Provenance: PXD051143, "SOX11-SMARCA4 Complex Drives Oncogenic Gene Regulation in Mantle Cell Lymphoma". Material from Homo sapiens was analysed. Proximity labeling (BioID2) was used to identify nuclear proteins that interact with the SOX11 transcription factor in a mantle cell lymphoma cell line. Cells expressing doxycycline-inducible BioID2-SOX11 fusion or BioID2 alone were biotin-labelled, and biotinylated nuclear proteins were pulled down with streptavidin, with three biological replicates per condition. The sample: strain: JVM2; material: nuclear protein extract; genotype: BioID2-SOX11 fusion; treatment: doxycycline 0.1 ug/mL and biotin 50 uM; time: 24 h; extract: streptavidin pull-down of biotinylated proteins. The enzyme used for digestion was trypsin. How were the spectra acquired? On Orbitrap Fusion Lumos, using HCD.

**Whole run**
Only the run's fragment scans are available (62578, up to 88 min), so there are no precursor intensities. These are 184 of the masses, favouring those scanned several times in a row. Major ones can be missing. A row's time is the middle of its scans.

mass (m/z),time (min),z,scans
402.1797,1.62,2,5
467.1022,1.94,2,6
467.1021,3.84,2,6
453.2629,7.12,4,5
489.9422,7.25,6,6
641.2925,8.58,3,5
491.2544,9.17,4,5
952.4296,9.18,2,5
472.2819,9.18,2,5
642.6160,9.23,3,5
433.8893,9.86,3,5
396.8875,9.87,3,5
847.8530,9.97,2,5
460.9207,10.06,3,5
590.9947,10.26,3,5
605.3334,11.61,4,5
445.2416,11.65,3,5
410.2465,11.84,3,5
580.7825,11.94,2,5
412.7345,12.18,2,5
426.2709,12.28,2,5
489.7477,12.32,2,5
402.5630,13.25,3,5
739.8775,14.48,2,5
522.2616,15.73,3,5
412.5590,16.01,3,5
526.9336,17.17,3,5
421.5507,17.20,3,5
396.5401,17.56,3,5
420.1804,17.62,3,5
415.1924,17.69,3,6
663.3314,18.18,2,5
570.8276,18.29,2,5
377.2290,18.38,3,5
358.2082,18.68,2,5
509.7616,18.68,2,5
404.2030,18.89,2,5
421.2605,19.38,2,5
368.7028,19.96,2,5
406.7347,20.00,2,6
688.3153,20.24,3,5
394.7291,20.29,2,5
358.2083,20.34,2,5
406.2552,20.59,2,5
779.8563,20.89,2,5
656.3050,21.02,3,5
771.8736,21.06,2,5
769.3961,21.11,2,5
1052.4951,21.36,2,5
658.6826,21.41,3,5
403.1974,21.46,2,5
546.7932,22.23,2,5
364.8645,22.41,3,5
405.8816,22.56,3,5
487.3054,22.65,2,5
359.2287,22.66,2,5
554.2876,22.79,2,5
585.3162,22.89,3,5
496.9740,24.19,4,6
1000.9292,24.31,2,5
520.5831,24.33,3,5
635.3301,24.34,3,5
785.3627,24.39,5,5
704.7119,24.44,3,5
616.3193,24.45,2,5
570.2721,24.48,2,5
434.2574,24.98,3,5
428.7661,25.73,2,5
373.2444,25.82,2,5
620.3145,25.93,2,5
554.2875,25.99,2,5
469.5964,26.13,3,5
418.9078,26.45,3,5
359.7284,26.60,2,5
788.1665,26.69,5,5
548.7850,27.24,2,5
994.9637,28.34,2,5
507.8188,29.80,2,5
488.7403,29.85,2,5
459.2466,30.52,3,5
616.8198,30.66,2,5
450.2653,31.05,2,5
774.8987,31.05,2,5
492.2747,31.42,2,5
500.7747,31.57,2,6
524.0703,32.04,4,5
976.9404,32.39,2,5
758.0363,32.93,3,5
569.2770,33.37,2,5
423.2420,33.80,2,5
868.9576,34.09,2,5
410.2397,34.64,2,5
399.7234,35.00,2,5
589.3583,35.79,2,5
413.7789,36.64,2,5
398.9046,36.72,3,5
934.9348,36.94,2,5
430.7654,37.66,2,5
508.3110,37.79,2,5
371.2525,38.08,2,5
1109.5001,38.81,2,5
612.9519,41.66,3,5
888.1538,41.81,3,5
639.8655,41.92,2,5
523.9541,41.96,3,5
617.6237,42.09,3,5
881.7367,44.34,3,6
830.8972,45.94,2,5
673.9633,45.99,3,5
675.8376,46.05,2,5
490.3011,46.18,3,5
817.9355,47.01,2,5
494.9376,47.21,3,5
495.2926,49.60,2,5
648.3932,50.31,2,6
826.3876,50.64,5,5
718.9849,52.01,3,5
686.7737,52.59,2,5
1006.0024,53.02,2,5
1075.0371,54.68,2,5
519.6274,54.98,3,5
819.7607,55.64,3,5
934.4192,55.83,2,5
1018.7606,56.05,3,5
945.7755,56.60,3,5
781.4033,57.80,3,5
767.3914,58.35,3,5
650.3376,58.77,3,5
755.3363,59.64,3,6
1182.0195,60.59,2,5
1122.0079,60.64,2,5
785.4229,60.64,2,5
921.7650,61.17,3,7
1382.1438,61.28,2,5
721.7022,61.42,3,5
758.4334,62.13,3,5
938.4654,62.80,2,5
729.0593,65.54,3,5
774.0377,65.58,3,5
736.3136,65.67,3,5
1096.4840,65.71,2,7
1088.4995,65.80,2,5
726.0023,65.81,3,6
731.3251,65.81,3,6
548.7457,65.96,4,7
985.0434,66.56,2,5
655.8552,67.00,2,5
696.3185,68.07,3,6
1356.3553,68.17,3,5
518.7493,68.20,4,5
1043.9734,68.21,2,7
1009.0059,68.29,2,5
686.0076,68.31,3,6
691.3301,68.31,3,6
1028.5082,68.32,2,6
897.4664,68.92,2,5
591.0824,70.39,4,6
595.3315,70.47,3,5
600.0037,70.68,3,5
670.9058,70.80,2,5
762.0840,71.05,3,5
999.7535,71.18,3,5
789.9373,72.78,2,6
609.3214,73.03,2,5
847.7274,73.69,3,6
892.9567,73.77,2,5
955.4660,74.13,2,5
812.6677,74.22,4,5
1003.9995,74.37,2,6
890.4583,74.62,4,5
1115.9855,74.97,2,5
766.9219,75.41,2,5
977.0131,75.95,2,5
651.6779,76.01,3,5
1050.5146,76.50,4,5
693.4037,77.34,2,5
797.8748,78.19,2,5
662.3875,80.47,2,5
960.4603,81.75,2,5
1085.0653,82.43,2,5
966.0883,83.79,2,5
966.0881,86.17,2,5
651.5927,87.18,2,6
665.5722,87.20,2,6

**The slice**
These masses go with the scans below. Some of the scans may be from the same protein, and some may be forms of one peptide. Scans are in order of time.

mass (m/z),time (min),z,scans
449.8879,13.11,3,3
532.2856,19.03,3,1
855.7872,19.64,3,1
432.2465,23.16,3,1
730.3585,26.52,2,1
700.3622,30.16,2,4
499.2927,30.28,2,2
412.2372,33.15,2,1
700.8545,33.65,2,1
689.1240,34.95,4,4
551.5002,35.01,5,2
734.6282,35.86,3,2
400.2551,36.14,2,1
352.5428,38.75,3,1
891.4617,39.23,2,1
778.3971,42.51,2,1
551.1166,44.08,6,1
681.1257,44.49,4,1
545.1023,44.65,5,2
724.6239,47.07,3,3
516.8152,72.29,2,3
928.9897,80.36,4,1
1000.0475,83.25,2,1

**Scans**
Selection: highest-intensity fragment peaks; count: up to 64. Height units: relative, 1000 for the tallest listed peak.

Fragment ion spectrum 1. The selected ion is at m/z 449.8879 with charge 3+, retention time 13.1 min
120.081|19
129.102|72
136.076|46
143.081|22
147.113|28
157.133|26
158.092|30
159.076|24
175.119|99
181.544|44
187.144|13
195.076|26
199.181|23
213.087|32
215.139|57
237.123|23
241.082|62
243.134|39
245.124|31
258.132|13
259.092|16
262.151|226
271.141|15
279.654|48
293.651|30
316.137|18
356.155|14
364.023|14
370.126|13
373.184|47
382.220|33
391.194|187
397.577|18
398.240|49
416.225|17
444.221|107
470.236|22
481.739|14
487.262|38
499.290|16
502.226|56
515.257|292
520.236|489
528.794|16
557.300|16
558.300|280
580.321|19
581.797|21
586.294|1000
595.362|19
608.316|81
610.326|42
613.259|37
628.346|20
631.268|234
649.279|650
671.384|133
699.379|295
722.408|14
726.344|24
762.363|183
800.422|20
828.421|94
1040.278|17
Putative peptide: SRAEAALEEESR
Confidence in the match: very high, 99%
Competing matches: n/a
Source protein: SWI/SNF-related matrix-associated actin-dependent regulator of chromatin subfamily E member 1 (SMARCE1, Q969G3)
Labelled peaks: y1 = 175.12 | y2 = 262.15 | y3 = 391.19 | y4 = 520.24 | y5 = 649.28 | y6 = 762.36 | b3++ = 158.09 | b4 = 444.22 | b5 = 515.26 | b5++ = 258.13 | b6 = 586.29 | b6++ = 293.65 | b7 = 699.38 | b8 = 828.42 | y2-NH3 = 245.12 | y3-H2O = 373.18 | y4-H2O = 502.23 | y5-H2O = 631.27 | y5-H2O++ = 316.14 | a4 = 416.23 | a5 = 487.26 | a6 = 558.30 | a7 = 671.38 | a8 = 800.42 | int(AA) = 143.08 | int(LE-CO) = 215.14 | int(EE-H2O) = 241.08 | int(LE) = 243.13 | int(EE) = 259.09

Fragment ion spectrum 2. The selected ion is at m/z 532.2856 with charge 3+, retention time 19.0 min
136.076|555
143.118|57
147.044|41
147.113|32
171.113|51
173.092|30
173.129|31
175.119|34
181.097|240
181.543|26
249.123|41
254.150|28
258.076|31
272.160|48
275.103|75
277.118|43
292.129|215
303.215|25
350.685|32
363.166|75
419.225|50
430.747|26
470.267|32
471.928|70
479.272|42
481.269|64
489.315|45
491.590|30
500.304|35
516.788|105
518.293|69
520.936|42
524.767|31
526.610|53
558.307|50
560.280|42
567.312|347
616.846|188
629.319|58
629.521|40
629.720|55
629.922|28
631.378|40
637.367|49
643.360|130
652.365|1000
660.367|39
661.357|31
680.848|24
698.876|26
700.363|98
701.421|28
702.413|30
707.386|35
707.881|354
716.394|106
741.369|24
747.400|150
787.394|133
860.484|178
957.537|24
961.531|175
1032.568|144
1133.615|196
Putative peptide: YQAVTATLEEK[Carboxymethyl]RK
Confidence in the match: moderate, 75%
Competing matches: n/a
Source protein: Large ribosomal subunit protein uL13 (RPL13A, P40429) (or a close relative), if the peptide is right
Labelled peaks: y1 = 147.11 | y2 = 303.22 | y3 = 489.32 | y5 = 747.40 | y6 = 860.48 | y6++ = 430.75 | y7 = 961.53 | y7++ = 481.27 | y8 = 1032.57 | y8++ = 516.79 | y9 = 1133.62 | y9++ = 567.31 | y10++ = 616.85 | y11++ = 652.37 | y12++ = 716.39 | b2 = 292.13 | b3 = 363.17 | y9-H2O++ = 558.31 | y11-H2O++ = 643.36 | y12-H2O++ = 707.39 | y12-NH3++ = 707.88 | b2-NH3 = 275.10 | parent-NH3+++ = 526.61 | int(AV-CO) = 143.12 | int(AV) = 171.11 | int(TA) = 173.09 | int(AVT-H2O) = 254.15 | int(AVT) = 272.16 | immonium Y = 136.08

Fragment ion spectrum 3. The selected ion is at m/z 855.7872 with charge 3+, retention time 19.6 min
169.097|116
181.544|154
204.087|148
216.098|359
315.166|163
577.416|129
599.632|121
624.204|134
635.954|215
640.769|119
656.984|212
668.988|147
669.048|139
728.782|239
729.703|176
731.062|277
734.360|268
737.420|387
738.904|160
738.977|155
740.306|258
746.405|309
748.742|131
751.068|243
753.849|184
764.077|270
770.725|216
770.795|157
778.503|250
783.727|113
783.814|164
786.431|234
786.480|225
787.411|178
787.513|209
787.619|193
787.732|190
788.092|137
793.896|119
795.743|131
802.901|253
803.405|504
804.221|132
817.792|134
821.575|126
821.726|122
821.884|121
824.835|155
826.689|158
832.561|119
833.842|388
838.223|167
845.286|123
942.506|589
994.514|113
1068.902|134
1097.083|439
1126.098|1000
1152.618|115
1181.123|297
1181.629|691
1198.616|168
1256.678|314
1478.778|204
Putative peptide: SQVPAAQPTAETKPATAAVPTSQSVK
Confidence in the match: low, 60%
Competing matches: n/a
Source protein: Zinc fingers and homeoboxes protein 1 (ZHX1, Q9UKY1), if the peptide is right
Labelled peaks: y7 = 746.41 | y13 = 1256.68 | y19++ = 942.51 | y23++ = 1126.10 | y23+++ = 751.07 | b2 = 216.10 | b3 = 315.17

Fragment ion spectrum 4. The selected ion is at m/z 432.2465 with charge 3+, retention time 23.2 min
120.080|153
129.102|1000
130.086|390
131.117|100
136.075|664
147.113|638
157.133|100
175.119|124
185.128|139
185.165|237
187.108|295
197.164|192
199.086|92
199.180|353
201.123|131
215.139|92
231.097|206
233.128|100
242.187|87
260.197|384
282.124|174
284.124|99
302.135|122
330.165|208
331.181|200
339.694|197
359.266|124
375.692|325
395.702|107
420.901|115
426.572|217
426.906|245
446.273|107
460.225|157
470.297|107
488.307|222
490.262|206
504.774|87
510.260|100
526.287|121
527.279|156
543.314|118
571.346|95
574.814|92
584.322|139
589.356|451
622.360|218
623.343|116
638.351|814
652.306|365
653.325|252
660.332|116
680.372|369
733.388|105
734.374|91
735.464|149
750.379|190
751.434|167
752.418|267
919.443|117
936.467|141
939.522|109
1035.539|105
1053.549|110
Putative peptide: KIDK[Carboxymethyl]YTEVLK
Confidence in the match: moderate, 65%
Competing matches: K[Carboxymethyl]IDKYTEVLK [very low, 5%]
Source protein: Large ribosomal subunit protein uL13 (RPL13A, P40429), if the peptide is right
Labelled peaks, assuming the first: y1 = 147.11 | y2 = 260.20 | y3 = 359.27 | y4 = 488.31 | y5 = 589.36 | y6 = 752.42 | y8 = 1053.55 | y8++ = 527.28 | b2 = 242.19 | b4 = 543.31 | b7 = 936.47 | b8 = 1035.54 | b9++ = 574.81 | y1-H2O = 129.10 | y1-NH3 = 130.09 | y4-H2O = 470.30 | y5-H2O = 571.35 | b4-NH3 = 526.29 | b6-NH3++ = 395.70 | b7-NH3 = 919.44 | b7-NH3++ = 460.23 | parent-NH3+++ = 426.57 | int(TEV) = 330.17 | immonium Y = 136.08 | parent-NH3+++ iso1 = 426.91

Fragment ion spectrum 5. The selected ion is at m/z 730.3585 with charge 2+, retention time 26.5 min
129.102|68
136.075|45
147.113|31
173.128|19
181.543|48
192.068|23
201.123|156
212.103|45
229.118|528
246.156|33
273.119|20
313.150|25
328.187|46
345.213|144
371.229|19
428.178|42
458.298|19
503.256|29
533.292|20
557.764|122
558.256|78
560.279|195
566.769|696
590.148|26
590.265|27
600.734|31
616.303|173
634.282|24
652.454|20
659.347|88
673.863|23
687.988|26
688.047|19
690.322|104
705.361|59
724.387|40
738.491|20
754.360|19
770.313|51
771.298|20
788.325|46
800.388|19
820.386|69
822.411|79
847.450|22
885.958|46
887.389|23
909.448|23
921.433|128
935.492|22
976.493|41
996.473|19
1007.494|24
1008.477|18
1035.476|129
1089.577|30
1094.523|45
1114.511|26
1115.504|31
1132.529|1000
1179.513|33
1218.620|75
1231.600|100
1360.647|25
Putative peptide: VEVPNTDC[Carbamidomethyl]SLPTK
Confidence in the match: very high, 99%
Competing matches: n/a
Source protein: MBT domain-containing protein 1 (MBTD1, Q05BQ5)
Labelled peaks: y1 = 147.11 | y3 = 345.21 | y4 = 458.30 | y6 = 705.36 | y7 = 820.39 | y8 = 921.43 | y9 = 1035.48 | y10 = 1132.53 | y10++ = 566.77 | y11 = 1231.60 | y11++ = 616.30 | y12 = 1360.65 | b2 = 229.12 | b3 = 328.19 | b10 = 1115.50 | y1-H2O = 129.10 | y10-H2O = 1114.51 | y10-H2O++ = 557.76 | y10-NH3++ = 558.26 | a2 = 201.12 | int(PN) = 212.10 | int(PNT) = 313.15 | int(PNTD) = 428.18

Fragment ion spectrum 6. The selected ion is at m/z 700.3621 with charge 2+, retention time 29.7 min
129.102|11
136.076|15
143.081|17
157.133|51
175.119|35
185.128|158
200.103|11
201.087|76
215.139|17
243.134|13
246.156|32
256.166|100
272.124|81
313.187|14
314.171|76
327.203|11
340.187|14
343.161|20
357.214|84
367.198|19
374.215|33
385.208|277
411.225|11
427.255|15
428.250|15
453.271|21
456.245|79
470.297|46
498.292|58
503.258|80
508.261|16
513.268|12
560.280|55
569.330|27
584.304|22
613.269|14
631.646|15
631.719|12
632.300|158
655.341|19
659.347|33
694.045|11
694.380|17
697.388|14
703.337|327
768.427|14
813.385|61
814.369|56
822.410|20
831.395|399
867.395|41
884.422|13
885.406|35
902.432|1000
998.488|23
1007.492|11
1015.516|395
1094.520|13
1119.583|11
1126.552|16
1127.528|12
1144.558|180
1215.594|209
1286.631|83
Putative peptide: IAAEIAQAEEQAR
Confidence in the match: very high, 99%
Competing matches: n/a
Source protein: SWI/SNF-related matrix-associated actin-dependent regulator of chromatin subfamily E member 1 (SMARCE1, Q969G3)
Labelled peaks: y1 = 175.12 | y2 = 246.16 | y3 = 374.22 | y4 = 503.26 | y5 = 632.30 | y6 = 703.34 | y7 = 831.40 | y8 = 902.43 | y9 = 1015.52 | y9++ = 508.26 | y10 = 1144.56 | y11 = 1215.59 | y12 = 1286.63 | b2 = 185.13 | b3 = 256.17 | b4 = 385.21 | b5 = 498.29 | b6 = 569.33 | b7 = 697.39 | b8 = 768.43 | y7-H2O = 813.39 | y7-NH3 = 814.37 | y8-H2O = 884.42 | y8-NH3 = 885.41 | y9-NH3 = 998.49 | y10-H2O = 1126.55 | y10-NH3 = 1127.53 | b4-H2O = 367.20 | a2 = 157.13 | a4 = 357.21 | a5 = 470.30 | int(AA) = 143.08 | int(AQ) = 200.10 | int(AE) = 201.09 | int(EI-CO) = 215.14 | int(EI) = 243.13 | int(AAE) = 272.12 | int(IAQ) = 313.19 | int(AEI) = 314.17

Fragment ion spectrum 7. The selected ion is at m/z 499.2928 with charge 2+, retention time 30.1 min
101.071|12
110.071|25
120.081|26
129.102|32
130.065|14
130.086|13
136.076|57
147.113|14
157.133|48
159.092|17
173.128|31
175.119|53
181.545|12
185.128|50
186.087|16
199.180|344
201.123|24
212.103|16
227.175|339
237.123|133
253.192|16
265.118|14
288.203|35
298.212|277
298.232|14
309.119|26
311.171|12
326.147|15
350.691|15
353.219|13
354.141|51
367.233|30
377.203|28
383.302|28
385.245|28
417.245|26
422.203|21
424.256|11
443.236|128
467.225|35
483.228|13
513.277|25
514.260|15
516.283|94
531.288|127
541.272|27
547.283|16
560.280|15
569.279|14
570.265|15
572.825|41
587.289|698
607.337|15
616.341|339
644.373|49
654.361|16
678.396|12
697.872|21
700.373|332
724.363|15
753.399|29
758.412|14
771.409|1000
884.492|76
Putative peptide: LLALSGPGGGR
Confidence in the match: very high, 99%
Competing matches: n/a
Source protein: Pinin (PNN, Q9H307)
Labelled peaks: y1 = 175.12 | y5 = 443.24 | y7 = 587.29 | y8 = 700.37 | y8++ = 350.69 | y9 = 771.41 | y10 = 884.49 | b2 = 227.18 | b3 = 298.21 | y6-NH3 = 483.23 | y7-H2O = 569.28 | y7-NH3 = 570.27 | y9-H2O = 753.40 | y9-H2O++ = 377.20 | a2 = 199.18 | int(LA-CO) = 157.13 | int(LS-CO) = 173.13 | int(LA) = 185.13 | int(LS) = 201.12 | int(GPG) = 212.10 | int(LALS) = 385.25

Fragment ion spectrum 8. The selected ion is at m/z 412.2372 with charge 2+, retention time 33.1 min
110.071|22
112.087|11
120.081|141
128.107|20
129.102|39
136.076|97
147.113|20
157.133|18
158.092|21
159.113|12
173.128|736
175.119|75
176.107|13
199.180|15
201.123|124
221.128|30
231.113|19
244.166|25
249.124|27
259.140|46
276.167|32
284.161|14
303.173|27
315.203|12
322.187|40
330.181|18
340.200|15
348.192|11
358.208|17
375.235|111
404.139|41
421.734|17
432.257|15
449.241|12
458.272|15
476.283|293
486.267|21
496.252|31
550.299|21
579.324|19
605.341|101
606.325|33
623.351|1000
Putative peptide: SIFTVTR
Confidence in the match: very high, 99%
Competing matches: n/a
Source protein: Histone acetyltransferase KAT2A (KAT2A, Q92830)
Labelled peaks: y1 = 175.12 | y2 = 276.17 | y3 = 375.24 | y4 = 476.28 | y5 = 623.35 | b2 = 201.12 | b3 = 348.19 | b4 = 449.24 | y1-NH3 = 158.09 | y2-NH3 = 259.14 | y3-NH3 = 358.21 | y4-H2O = 458.27 | y5-H2O = 605.34 | y5-NH3 = 606.33 | y5-H2O++ = 303.17 | b3-H2O = 330.18 | a2 = 173.13 | int(FT-CO) = 221.13 | int(FT-H2O) = 231.11 | int(FT) = 249.12 | immonium R-NH3 = 112.09 | immonium F = 120.08

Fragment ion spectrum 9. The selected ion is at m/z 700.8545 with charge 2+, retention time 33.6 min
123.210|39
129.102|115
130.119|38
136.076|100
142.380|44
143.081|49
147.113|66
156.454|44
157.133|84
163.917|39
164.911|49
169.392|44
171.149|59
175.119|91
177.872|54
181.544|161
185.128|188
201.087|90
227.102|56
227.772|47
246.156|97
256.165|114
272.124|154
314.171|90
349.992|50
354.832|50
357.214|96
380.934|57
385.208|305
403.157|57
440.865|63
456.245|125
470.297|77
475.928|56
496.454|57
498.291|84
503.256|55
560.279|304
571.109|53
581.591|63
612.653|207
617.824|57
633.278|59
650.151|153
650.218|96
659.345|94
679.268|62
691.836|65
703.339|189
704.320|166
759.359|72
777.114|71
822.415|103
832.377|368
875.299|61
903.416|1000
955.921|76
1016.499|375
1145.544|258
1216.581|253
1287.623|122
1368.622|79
Relative to scan 6, this peptide measures about 0.98 Da heavier. Recurring here: that scan's b2, b3, b4, b5, y1, y2, y4 and y6. Moved by the same mass: scan 6's y7 to 832.38, y8 to 903.42, y9 to 1016.50, y10 to 1145.54, y11 to 1216.58.
Putative peptide: IAAEIAQ[Deamidated]AEEQAR
Confidence in the match: moderate, 65%
Competing matches: IAAEIAQAEEQ[Deamidated]AR [very low, 25%]
Source protein: SWI/SNF-related matrix-associated actin-dependent regulator of chromatin subfamily E member 1 (SMARCE1, Q969G3)
Labelled peaks, assuming the first: y1 = 175.12 | y2 = 246.16 | y4 = 503.26 | y6 = 703.34 | y7 = 832.38 | y8 = 903.42 | y9 = 1016.50 | y10 = 1145.54 | y11 = 1216.58 | y12 = 1287.62 | b2 = 185.13 | b3 = 256.17 | b4 = 385.21 | b5 = 498.29 | a2 = 157.13 | a4 = 357.21 | a5 = 470.30 | int(AA) = 143.08 | int(AE) = 201.09 | int(AAE) = 272.12 | int(AEI) = 314.17

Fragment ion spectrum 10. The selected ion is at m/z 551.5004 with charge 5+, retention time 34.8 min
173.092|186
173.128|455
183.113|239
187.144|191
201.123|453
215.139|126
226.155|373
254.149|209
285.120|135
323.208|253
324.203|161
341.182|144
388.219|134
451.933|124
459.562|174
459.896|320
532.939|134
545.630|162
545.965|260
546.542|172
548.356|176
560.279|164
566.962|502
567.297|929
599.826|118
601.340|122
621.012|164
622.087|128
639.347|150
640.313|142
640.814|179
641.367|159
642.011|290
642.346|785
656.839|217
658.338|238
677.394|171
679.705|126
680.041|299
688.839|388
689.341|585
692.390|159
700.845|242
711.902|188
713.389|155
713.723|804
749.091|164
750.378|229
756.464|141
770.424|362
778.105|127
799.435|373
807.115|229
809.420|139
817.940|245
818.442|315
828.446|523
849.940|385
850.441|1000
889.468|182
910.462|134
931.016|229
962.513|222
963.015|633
Putative peptide: VTASSGITIPKPPKPPDKPLM[Oxidation]PYM[Oxidation]R
Confidence in the match: high, 90%
Competing matches: n/a
Source protein: SWI/SNF-related matrix-associated actin-dependent regulator of chromatin subfamily E member 1 (SMARCE1, Q969G3)
Labelled peaks: y10++ = 640.31 | y11++ = 688.84 | y11+++ = 459.56 | y14++ = 849.94 | y14+++ = 566.96 | y16++ = 962.51 | y16+++ = 642.01 | y17+++ = 679.71 | y18+++ = 713.39 | b2 = 201.12 | y11-CH4SO++ = 656.84 | y14-CH4SO++ = 817.94 | b2-H2O = 183.11 | b3-H2O = 254.15 | b4-H2O = 341.18 | a2 = 173.13 | int(PKP) = 323.21 | int(PKPPK) = 548.36 | y14+++ iso1 = 567.30 | y10++ iso1 = 640.81 | y17+++ iso1 = 680.04 | y11++ iso1 = 689.34 | y14-CH4SO++ iso1 = 818.44

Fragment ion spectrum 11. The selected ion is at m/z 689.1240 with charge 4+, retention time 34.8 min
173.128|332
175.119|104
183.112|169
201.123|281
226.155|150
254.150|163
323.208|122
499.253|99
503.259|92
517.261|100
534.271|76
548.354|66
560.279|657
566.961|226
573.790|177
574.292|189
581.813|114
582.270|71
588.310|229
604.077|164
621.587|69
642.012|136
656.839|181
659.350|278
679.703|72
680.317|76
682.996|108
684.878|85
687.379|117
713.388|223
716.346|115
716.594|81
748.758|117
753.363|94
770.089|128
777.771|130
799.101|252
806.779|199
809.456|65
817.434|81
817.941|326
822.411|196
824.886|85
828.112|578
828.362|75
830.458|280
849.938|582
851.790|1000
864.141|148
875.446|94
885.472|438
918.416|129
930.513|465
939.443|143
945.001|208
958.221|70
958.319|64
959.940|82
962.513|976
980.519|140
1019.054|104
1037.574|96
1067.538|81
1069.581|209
The same neutral mass as scan 10, at another charge and at about the same time. The peaks in common include that scan's b2, y14++, y14+++, y16++, y16+++, y17+++ and y18+++.
Putative peptide: VTASSGITIPKPPKPPDKPLM[Oxidation]PYM[Oxidation]R
Confidence in the match: very high, 99%
Competing matches: n/a
Source protein: SWI/SNF-related matrix-associated actin-dependent regulator of chromatin subfamily E member 1 (SMARCE1, Q969G3)
Labelled peaks: y1 = 175.12 | y4 = 582.27 | y7 = 939.44 | y8 = 1067.54 | y8++ = 534.27 | y14++ = 849.94 | y14+++ = 566.96 | y16++ = 962.51 | y16+++ = 642.01 | y17++ = 1019.05 | y17+++ = 679.70 | y18++ = 1069.58 | y18+++ = 713.39 | y20+++ = 770.09 | y21+++ = 799.10 | y22+++ = 828.11 | y23+++ = 851.79 | y24+++ = 885.47 | b2 = 201.12 | b9 = 830.46 | y7-CH4SO = 875.45 | y14-CH4SO++ = 817.94 | y16-CH4SO++ = 930.51 | y18-CH4SO++ = 1037.57 | b2-H2O = 183.11 | b3-H2O = 254.15 | a2 = 173.13 | int(PK) = 226.16 | int(PKP) = 323.21 | int(PKPPK) = 548.35

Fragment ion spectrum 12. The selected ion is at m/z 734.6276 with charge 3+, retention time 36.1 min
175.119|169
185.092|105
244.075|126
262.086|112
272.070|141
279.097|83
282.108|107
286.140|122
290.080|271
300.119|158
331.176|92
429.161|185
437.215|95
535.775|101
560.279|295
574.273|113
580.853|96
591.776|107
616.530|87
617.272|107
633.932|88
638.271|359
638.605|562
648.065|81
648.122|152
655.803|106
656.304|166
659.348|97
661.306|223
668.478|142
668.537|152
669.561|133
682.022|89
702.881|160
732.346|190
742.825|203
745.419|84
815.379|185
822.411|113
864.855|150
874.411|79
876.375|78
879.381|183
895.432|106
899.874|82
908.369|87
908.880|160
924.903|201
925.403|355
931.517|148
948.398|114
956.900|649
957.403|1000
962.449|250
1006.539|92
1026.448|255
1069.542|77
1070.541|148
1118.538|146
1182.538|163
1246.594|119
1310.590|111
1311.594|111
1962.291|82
Putative peptide: EC[Carbamidomethyl]PSDEC[Propionamide]GAGVFM[Oxidation]ASHFDR
Confidence in the match: high, 90%
Competing matches: n/a
Source protein: Ubiquitin-ribosomal protein eS31 fusion protein (RPS27A, P62979)
Labelled peaks: y1 = 175.12 | y3 = 437.22 | y4 = 574.27 | y5 = 661.31 | y6 = 732.35 | y7 = 879.38 | y8 = 1026.45 | y10 = 1182.54 | y10++ = 591.78 | y12 = 1310.59 | y12++ = 655.80 | y13++ = 742.83 | y15++ = 864.86 | y16++ = 908.37 | y17++ = 956.90 | y17+++ = 638.27 | b2 = 290.08 | y7-CH4SO = 815.38 | y8-CH4SO = 962.45 | y10-CH4SO = 1118.54 | y12-CH4SO = 1246.59 | y16-CH4SO++ = 876.38 | y16-NH3++ = 899.87 | y17-CH4SO++ = 924.90 | y17-NH3++ = 948.40 | b2-H2O = 272.07 | a2 = 262.09 | int(PSD-H2O) = 282.11 | int(PSD) = 300.12 | int(PSDE) = 429.16 | y17+++ iso1 = 638.61 | y12++ iso1 = 656.30 | y17-CH4SO++ iso1 = 925.40 | y17++ iso1 = 957.40 | y12 iso1 = 1311.59

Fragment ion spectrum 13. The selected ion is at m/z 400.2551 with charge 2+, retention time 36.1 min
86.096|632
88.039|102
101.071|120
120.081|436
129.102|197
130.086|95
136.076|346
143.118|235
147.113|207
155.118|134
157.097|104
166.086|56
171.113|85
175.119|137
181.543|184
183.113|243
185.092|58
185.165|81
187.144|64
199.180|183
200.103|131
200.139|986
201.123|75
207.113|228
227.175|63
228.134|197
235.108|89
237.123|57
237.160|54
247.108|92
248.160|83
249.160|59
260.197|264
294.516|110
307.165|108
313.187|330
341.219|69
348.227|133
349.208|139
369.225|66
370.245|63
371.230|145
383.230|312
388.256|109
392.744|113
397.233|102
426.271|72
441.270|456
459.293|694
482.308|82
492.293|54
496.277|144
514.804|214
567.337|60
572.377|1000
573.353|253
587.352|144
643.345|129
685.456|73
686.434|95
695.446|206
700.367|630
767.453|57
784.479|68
Putative peptide: NLLAQIK
Confidence in the match: very high, 99%
Competing matches: n/a
Source protein: Histone acetyltransferase KAT2A (KAT2A, Q92830)
Labelled peaks: y1 = 147.11 | y2 = 260.20 | y3 = 388.26 | y4 = 459.29 | y5 = 572.38 | y6 = 685.46 | b2 = 228.13 | b3 = 341.22 | y1-H2O = 129.10 | y1-NH3 = 130.09 | y3-H2O = 370.25 | y3-NH3 = 371.23 | a2 = 200.14 | int(LAQ) = 313.19 | int(LLAQ) = 426.27 | immonium L/I = 86.10 | immonium Q = 101.07

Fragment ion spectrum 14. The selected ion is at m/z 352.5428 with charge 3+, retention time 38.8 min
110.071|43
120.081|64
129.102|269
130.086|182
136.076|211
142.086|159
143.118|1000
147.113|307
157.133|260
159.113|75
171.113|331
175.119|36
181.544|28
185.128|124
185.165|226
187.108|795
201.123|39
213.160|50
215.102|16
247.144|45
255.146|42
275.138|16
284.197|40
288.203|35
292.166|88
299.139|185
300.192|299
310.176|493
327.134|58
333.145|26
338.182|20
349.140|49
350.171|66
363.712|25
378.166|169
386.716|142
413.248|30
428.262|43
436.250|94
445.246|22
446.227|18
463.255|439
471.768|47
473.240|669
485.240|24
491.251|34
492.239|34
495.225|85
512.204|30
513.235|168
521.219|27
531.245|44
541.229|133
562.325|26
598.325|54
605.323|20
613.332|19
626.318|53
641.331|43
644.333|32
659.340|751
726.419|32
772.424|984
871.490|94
Putative peptide: LAVLK[Carboxymethyl]YYK
Confidence in the match: moderate, 75%
Competing matches: n/a
Source protein: Ubiquitin-ribosomal protein eS31 fusion protein (RPS27A, P62979), if the peptide is right
Labelled peaks: y1 = 147.11 | y2 = 310.18 | y3 = 473.24 | y4 = 659.34 | y5 = 772.42 | y5++ = 386.72 | y6 = 871.49 | y6++ = 436.25 | y7++ = 471.77 | b2 = 185.13 | b3 = 284.20 | y1-H2O = 129.10 | y1-NH3 = 130.09 | y2-H2O = 292.17 | y4-H2O = 641.33 | y7-NH3++ = 463.26 | a2 = 157.13 | int(AV-CO) = 143.12 | int(AV) = 171.11 | int(VL-CO) = 185.17 | int(VL) = 213.16 | int(YY-CO) = 299.14 | int(LK[Carboxymethyl]) = 300.19 | int(YY) = 327.13 | int(K[Carboxymethyl]Y) = 350.17 | int(K[Carboxymethyl]YY) = 513.24 | int(VLK[Carboxymethyl]Y) = 562.33 | int(LK[Carboxymethyl]YY) = 626.32 | immonium Y = 136.08

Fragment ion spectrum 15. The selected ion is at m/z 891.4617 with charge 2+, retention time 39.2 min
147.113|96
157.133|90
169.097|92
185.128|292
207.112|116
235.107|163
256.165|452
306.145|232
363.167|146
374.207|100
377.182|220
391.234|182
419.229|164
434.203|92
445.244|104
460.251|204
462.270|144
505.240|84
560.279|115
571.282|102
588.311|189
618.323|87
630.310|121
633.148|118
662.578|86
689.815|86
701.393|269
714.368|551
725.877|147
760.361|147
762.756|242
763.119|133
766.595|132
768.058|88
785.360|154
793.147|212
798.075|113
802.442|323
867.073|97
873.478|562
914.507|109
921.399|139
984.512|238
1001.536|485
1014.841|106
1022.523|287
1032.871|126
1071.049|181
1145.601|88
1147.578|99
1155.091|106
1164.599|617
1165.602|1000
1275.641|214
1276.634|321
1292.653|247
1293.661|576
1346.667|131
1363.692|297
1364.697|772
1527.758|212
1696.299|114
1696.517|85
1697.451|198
Putative peptide: LAAYAQYQATLQNQAK
Confidence in the match: very high, 99%
Competing matches: n/a
Source protein: MBT domain-containing protein 1 (MBTD1, Q05BQ5)
Labelled peaks: y1 = 147.11 | y4 = 460.25 | y5 = 588.31 | y6 = 701.39 | y7 = 802.44 | y8 = 873.48 | y9 = 1001.54 | y10 = 1164.60 | y11 = 1292.65 | y12 = 1363.69 | b2 = 185.13 | b3 = 256.17 | b4 = 419.23 | b6 = 618.32 | y5-NH3 = 571.28 | y9-NH3 = 984.51 | y10-NH3 = 1147.58 | y11-NH3 = 1275.64 | y12-NH3 = 1346.67 | a2 = 157.13 | a4 = 391.23 | int(AAY) = 306.15 | int(YAQ) = 363.17 | int(AAYA) = 377.18 | int(AYAQ) = 434.20 | y11-NH3 iso1 = 1276.63

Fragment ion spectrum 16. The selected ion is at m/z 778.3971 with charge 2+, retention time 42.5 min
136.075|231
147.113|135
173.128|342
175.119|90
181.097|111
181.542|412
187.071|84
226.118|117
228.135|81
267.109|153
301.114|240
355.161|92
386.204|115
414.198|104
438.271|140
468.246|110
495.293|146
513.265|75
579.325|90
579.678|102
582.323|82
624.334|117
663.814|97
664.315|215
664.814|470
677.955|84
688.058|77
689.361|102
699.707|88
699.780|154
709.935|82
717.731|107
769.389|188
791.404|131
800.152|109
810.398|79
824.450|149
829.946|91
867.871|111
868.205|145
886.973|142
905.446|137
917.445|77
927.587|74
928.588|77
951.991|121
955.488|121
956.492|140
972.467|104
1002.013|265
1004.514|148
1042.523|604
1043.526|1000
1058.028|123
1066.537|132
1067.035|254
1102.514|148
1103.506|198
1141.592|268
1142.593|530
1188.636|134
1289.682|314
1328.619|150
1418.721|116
Putative peptide: HETALVNPDSFGIR
Confidence in the match: high, 90%
Competing matches: n/a
Source protein: Zinc fingers and homeoboxes protein 1 (ZHX1, Q9UKY1)
Labelled peaks: y1 = 175.12 | y5 = 579.33 | y7 = 791.40 | y8 = 905.45 | y9 = 1004.51 | y11 = 1188.64 | y12 = 1289.68 | y13 = 1418.72 | b2 = 267.11 | parent-H2O++ = 769.39

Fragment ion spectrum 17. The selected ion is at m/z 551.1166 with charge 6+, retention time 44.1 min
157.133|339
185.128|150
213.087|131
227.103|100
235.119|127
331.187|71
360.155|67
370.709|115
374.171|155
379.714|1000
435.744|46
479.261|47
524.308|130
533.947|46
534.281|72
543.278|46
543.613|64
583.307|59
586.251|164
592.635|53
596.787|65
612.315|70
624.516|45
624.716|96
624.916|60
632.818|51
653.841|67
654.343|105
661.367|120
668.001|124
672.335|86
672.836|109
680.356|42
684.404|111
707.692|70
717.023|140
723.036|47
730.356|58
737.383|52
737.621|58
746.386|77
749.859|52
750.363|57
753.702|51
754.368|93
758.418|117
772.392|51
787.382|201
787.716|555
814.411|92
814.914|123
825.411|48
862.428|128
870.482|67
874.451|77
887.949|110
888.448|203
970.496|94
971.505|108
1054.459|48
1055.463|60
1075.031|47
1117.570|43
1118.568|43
Putative peptide: ALTAGQNRPHPPHIPSHFPEFPDPHTYIK
Confidence in the match: high, 90%
Competing matches: n/a
Source protein: Transcription initiation factor TFIID subunit 8 (TAF8, Q7Z7C8)
Labelled peaks: y4 = 524.31 | y5 = 661.37 | y5++ = 331.19 | y6 = 758.42 | y6++ = 379.71 | y8 = 970.50 | y9 = 1117.57 | y11++ = 672.34 | b2 = 185.13 | y6-H2O++ = 370.71 | b12-NH3++ = 612.32 | b13-H2O++ = 680.36 | b14-NH3++ = 737.38 | b18-NH3++ = 971.51 | a2 = 157.13 | int(FPD) = 360.16 | int(FPE) = 374.17 | int(PEFPD) = 586.25 | y11++ iso1 = 672.84 | y9 iso1 = 1118.57

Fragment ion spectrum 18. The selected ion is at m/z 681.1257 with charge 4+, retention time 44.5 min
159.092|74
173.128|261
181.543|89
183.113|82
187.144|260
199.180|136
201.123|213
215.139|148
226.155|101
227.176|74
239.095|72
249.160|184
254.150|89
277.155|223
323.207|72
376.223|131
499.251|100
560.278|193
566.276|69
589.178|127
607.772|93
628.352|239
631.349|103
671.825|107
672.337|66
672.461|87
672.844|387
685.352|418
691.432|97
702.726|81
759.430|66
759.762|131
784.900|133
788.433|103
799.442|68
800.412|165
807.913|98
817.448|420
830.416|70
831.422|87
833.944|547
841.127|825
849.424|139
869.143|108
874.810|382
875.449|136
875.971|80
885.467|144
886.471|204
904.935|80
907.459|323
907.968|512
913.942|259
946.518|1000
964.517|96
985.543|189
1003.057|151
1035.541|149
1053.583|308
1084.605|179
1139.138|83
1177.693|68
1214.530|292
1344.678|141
Compared with scan 10, this peptide measures about 31.99 Da lighter. Shared peaks include scan 10's b2. Moved by the same mass, divided by the ion's charge: scan 10's y11++ to 672.84, y14++ to 833.94, y16++ to 946.52, y16+++ to 631.35, y18+++ to 702.73.
Putative peptide: VTASSGITIPKPPKPPDKPLMPYMR
Confidence in the match: very high, 99%
Competing matches: n/a
Source protein: SWI/SNF-related matrix-associated actin-dependent regulator of chromatin subfamily E member 1 (SMARCE1, Q969G3)
Labelled peaks: y4 = 566.28 | y7 = 907.46 | y8 = 1035.54 | y11 = 1344.68 | y11++ = 672.84 | y14++ = 833.94 | y16++ = 946.52 | y16+++ = 631.35 | y17++ = 1003.06 | y18++ = 1053.58 | y18+++ = 702.73 | y20+++ = 759.43 | y21+++ = 788.43 | y22+++ = 817.45 | y23+++ = 841.13 | y24+++ = 874.81 | b2 = 201.12 | b2-H2O = 183.11 | b3-H2O = 254.15 | a2 = 173.13 | int(IT-CO) = 187.14 | int(IT) = 215.14 | int(PK) = 226.16 | int(PKP) = 323.21 | y20+++ iso1 = 759.76

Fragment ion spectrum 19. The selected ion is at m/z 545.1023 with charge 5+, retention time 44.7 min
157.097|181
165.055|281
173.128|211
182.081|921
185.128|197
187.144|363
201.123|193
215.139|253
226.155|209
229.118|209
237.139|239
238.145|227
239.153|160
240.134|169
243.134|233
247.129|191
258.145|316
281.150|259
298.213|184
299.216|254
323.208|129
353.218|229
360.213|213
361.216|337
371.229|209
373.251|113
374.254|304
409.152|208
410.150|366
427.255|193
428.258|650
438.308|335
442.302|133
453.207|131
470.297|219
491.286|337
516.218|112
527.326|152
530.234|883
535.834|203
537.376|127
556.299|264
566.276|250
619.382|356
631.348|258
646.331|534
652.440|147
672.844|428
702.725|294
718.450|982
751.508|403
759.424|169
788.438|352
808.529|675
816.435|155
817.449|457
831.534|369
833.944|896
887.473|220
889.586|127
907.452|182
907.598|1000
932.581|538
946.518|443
Same neutral mass as scan 18, at another charge and at about the same time. Shared peaks include scan 18's y11++, y14++, y16++, y16+++, y18+++, y20+++, y21+++ and y22+++.
Putative peptide: VTASSGITIPKPPKPPDKPLMPYMR
Confidence in the match: high, 90%
Competing matches: n/a
Source protein: SWI/SNF-related matrix-associated actin-dependent regulator of chromatin subfamily E member 1 (SMARCE1, Q969G3)
Labelled peaks: y4 = 566.28 | y7 = 907.45 | y11++ = 672.84 | y14++ = 833.94 | y14+++ = 556.30 | y16++ = 946.52 | y16+++ = 631.35 | y18+++ = 702.73 | y20+++ = 759.42 | y21+++ = 788.44 | y22+++ = 817.45 | b2 = 201.12 | a2 = 173.13 | int(SGI-H2O) = 240.13 | int(SGI) = 258.15 | int(PKP) = 323.21

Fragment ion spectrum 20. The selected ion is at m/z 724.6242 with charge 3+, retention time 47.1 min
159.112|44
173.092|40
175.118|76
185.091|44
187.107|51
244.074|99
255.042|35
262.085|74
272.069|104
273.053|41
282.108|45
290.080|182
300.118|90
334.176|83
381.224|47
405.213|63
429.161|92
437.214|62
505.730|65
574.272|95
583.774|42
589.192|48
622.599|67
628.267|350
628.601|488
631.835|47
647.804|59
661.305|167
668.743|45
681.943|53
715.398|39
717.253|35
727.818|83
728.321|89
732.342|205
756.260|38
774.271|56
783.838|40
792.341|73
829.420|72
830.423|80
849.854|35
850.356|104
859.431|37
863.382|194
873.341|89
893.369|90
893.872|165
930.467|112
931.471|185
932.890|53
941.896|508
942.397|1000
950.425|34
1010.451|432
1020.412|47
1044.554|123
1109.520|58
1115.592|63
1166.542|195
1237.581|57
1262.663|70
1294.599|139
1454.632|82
Compared with scan 12, this peptide measures about 30.01 Da lighter. Recurring here: scan 12's b2, y1, y3, y4, y5 and y6. Shifted by that mass, divided by the ion's charge: scan 12's y13++ to 727.82, y15++ to 849.85, y16++ to 893.37, y17++ to 941.90, y17+++ to 628.27.
Putative peptide: EC[Carbamidomethyl]PSDEC[Carbamidomethyl]GAGVFMASHFDR
Confidence in the match: very high, 99%
Competing matches: n/a
Source protein: Ubiquitin-ribosomal protein eS31 fusion protein (RPS27A, P62979)
Labelled peaks: y1 = 175.12 | y3 = 437.21 | y4 = 574.27 | y5 = 661.31 | y6 = 732.34 | y7 = 863.38 | y8 = 1010.45 | y8++ = 505.73 | y9 = 1109.52 | y10 = 1166.54 | y10++ = 583.77 | y11 = 1237.58 | y12 = 1294.60 | y12++ = 647.80 | y13 = 1454.63 | y13++ = 727.82 | y14++ = 792.34 | y15++ = 849.85 | y16++ = 893.37 | y17++ = 941.90 | y17+++ = 628.27 | b2 = 290.08 | b5 = 589.19 | y17-H2O++ = 932.89 | b2-H2O = 272.07 | a2 = 262.09 | int(PS) = 185.09 | int(PSD-H2O) = 282.11 | int(PSD) = 300.12 | int(PSDE) = 429.16 | y17+++ iso1 = 628.60 | y13++ iso1 = 728.32 | y16++ iso1 = 893.87 | y17++ iso1 = 942.40

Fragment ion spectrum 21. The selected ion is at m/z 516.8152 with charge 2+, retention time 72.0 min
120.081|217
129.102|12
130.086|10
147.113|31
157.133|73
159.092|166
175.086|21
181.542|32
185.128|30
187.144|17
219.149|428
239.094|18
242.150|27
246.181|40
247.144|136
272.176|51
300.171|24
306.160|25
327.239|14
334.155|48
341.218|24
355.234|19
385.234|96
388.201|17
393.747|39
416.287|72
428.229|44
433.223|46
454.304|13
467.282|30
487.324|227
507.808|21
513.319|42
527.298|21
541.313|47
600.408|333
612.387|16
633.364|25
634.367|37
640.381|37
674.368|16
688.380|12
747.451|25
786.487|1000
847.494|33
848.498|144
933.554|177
Putative peptide: VFWIAGIVK
Confidence in the match: very high, 99%
Competing matches: n/a
Source protein: MBT domain-containing protein 1 (MBTD1, Q05BQ5)
Labelled peaks: y1 = 147.11 | y2 = 246.18 | y4 = 416.29 | y5 = 487.32 | y6 = 600.41 | y7 = 786.49 | y7++ = 393.75 | y8 = 933.55 | y8++ = 467.28 | b2 = 247.14 | b3 = 433.22 | b6 = 674.37 | y1-H2O = 129.10 | y1-NH3 = 130.09 | y7-NH3++ = 385.23 | a2 = 219.15 | parent-H2O++ = 507.81 | int(IA-CO) = 157.13 | int(IA) = 185.13 | int(IAG) = 242.15 | int(WI-CO) = 272.18 | int(WI) = 300.17 | int(FW-CO) = 306.16 | int(FW) = 334.16 | int(AGIV) = 341.22 | int(IAGI) = 355.23 | int(WIAG) = 428.23 | immonium F = 120.08 | immonium W = 159.09

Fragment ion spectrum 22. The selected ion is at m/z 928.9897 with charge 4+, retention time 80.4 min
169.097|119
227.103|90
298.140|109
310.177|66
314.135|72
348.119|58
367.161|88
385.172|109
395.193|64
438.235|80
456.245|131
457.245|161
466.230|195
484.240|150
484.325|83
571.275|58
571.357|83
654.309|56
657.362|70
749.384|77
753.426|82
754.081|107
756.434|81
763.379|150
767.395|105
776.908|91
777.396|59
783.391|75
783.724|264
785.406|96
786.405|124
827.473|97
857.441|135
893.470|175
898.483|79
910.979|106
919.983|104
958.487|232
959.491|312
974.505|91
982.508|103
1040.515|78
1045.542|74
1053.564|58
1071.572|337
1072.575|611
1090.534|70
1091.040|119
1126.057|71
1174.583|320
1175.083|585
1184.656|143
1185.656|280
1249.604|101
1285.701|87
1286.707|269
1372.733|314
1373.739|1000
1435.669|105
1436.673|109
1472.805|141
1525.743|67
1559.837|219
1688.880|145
Putative peptide: unidentified

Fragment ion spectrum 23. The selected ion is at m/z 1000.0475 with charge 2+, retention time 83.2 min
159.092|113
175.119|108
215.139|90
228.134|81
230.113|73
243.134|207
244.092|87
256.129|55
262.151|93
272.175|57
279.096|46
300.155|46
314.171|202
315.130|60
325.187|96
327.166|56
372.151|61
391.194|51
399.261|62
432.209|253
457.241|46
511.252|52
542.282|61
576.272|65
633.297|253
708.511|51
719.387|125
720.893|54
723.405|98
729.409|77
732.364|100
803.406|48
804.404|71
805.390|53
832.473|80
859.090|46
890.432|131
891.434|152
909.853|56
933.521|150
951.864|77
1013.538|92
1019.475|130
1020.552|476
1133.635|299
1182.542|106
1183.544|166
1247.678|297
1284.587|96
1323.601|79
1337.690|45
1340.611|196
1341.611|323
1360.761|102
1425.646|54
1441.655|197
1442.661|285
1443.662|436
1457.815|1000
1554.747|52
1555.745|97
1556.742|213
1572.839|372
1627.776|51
Putative peptide: LEAIDPLNLSTIC[Carbamidomethyl]VATIR
Confidence in the match: very high, 99%
Competing matches: n/a
Source protein: MBT domain-containing protein 1 (MBTD1, Q05BQ5)
Labelled peaks: y1 = 175.12 | y6 = 719.39 | y7 = 832.47 | y8 = 933.52 | y9 = 1020.55 | y10 = 1133.64 | y11 = 1247.68 | y12 = 1360.76 | y13 = 1457.82 | y13++ = 729.41 | y14 = 1572.84 | b2 = 243.13 | b3 = 314.17 | b5 = 542.28 | y13-NH3++ = 720.89 | a2 = 215.14 | int(LN) = 228.13 | int(AID) = 300.16 | int(PLN) = 325.19

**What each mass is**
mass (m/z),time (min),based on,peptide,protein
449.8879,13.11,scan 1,SRAEAALEEESR,SMARCE1
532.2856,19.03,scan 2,YQAVTATLEEK[Carboxymethyl]RK (uncertain),"RPL13A (or a close relative), if the peptide is right"
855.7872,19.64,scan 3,SQVPAAQPTAETKPATAAVPTSQSVK (uncertain),"ZHX1, if the peptide is right"
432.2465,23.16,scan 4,KIDK[Carboxymethyl]YTEVLK (uncertain),"RPL13A, if the peptide is right"
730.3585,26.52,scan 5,VEVPNTDC[Carbamidomethyl]SLPTK,MBTD1
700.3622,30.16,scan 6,IAAEIAQAEEQAR,SMARCE1
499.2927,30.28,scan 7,LLALSGPGGGR,PNN
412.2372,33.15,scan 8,SIFTVTR,KAT2A
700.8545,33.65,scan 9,IAAEIAQ[Deamidated]AEEQAR (site uncertain),SMARCE1
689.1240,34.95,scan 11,VTASSGITIPKPPKPPDKPLM[Oxidation]PYM[Oxidation]R,SMARCE1
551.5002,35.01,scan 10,VTASSGITIPKPPKPPDKPLM[Oxidation]PYM[Oxidation]R,SMARCE1
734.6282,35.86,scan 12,EC[Carbamidomethyl]PSDEC[Propionamide]GAGVFM[Oxidation]ASHFDR,RPS27A
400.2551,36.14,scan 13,NLLAQIK,KAT2A
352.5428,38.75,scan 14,LAVLK[Carboxymethyl]YYK (uncertain),"RPS27A, if the peptide is right"
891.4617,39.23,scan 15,LAAYAQYQATLQNQAK,MBTD1
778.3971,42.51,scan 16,HETALVNPDSFGIR,ZHX1
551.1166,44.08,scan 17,ALTAGQNRPHPPHIPSHFPEFPDPHTYIK,TAF8
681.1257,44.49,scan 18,VTASSGITIPKPPKPPDKPLMPYMR,SMARCE1
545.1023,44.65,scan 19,VTASSGITIPKPPKPPDKPLMPYMR,SMARCE1
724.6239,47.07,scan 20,EC[Carbamidomethyl]PSDEC[Carbamidomethyl]GAGVFMASHFDR,RPS27A
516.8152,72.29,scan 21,VFWIAGIVK,MBTD1
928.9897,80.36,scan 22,unknown,-
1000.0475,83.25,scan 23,LEAIDPLNLSTIC[Carbamidomethyl]VATIR,MBTD1

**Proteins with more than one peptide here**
- Scans 1, 6, 9, 10, 11, 18 and 19: 3 peptides of SWI/SNF-related matrix-associated actin-dependent regulator of chromatin subfamily E member 1 (SMARCE1, Q969G3). These scans cover residues 51-75, 147-158 and 285-297 of its 411 residues.
- Scans 5, 15, 21 and 23: 4 peptides of MBT domain-containing protein 1 (MBTD1, Q05BQ5). These scans cover residues 116-131, 178-199 and 390-407 of its 628 residues.
- Scans 8 and 13: 2 peptides of Histone acetyltransferase KAT2A (KAT2A, Q92830). These scans cover residues 324-330 and 739-745 of its 837 residues.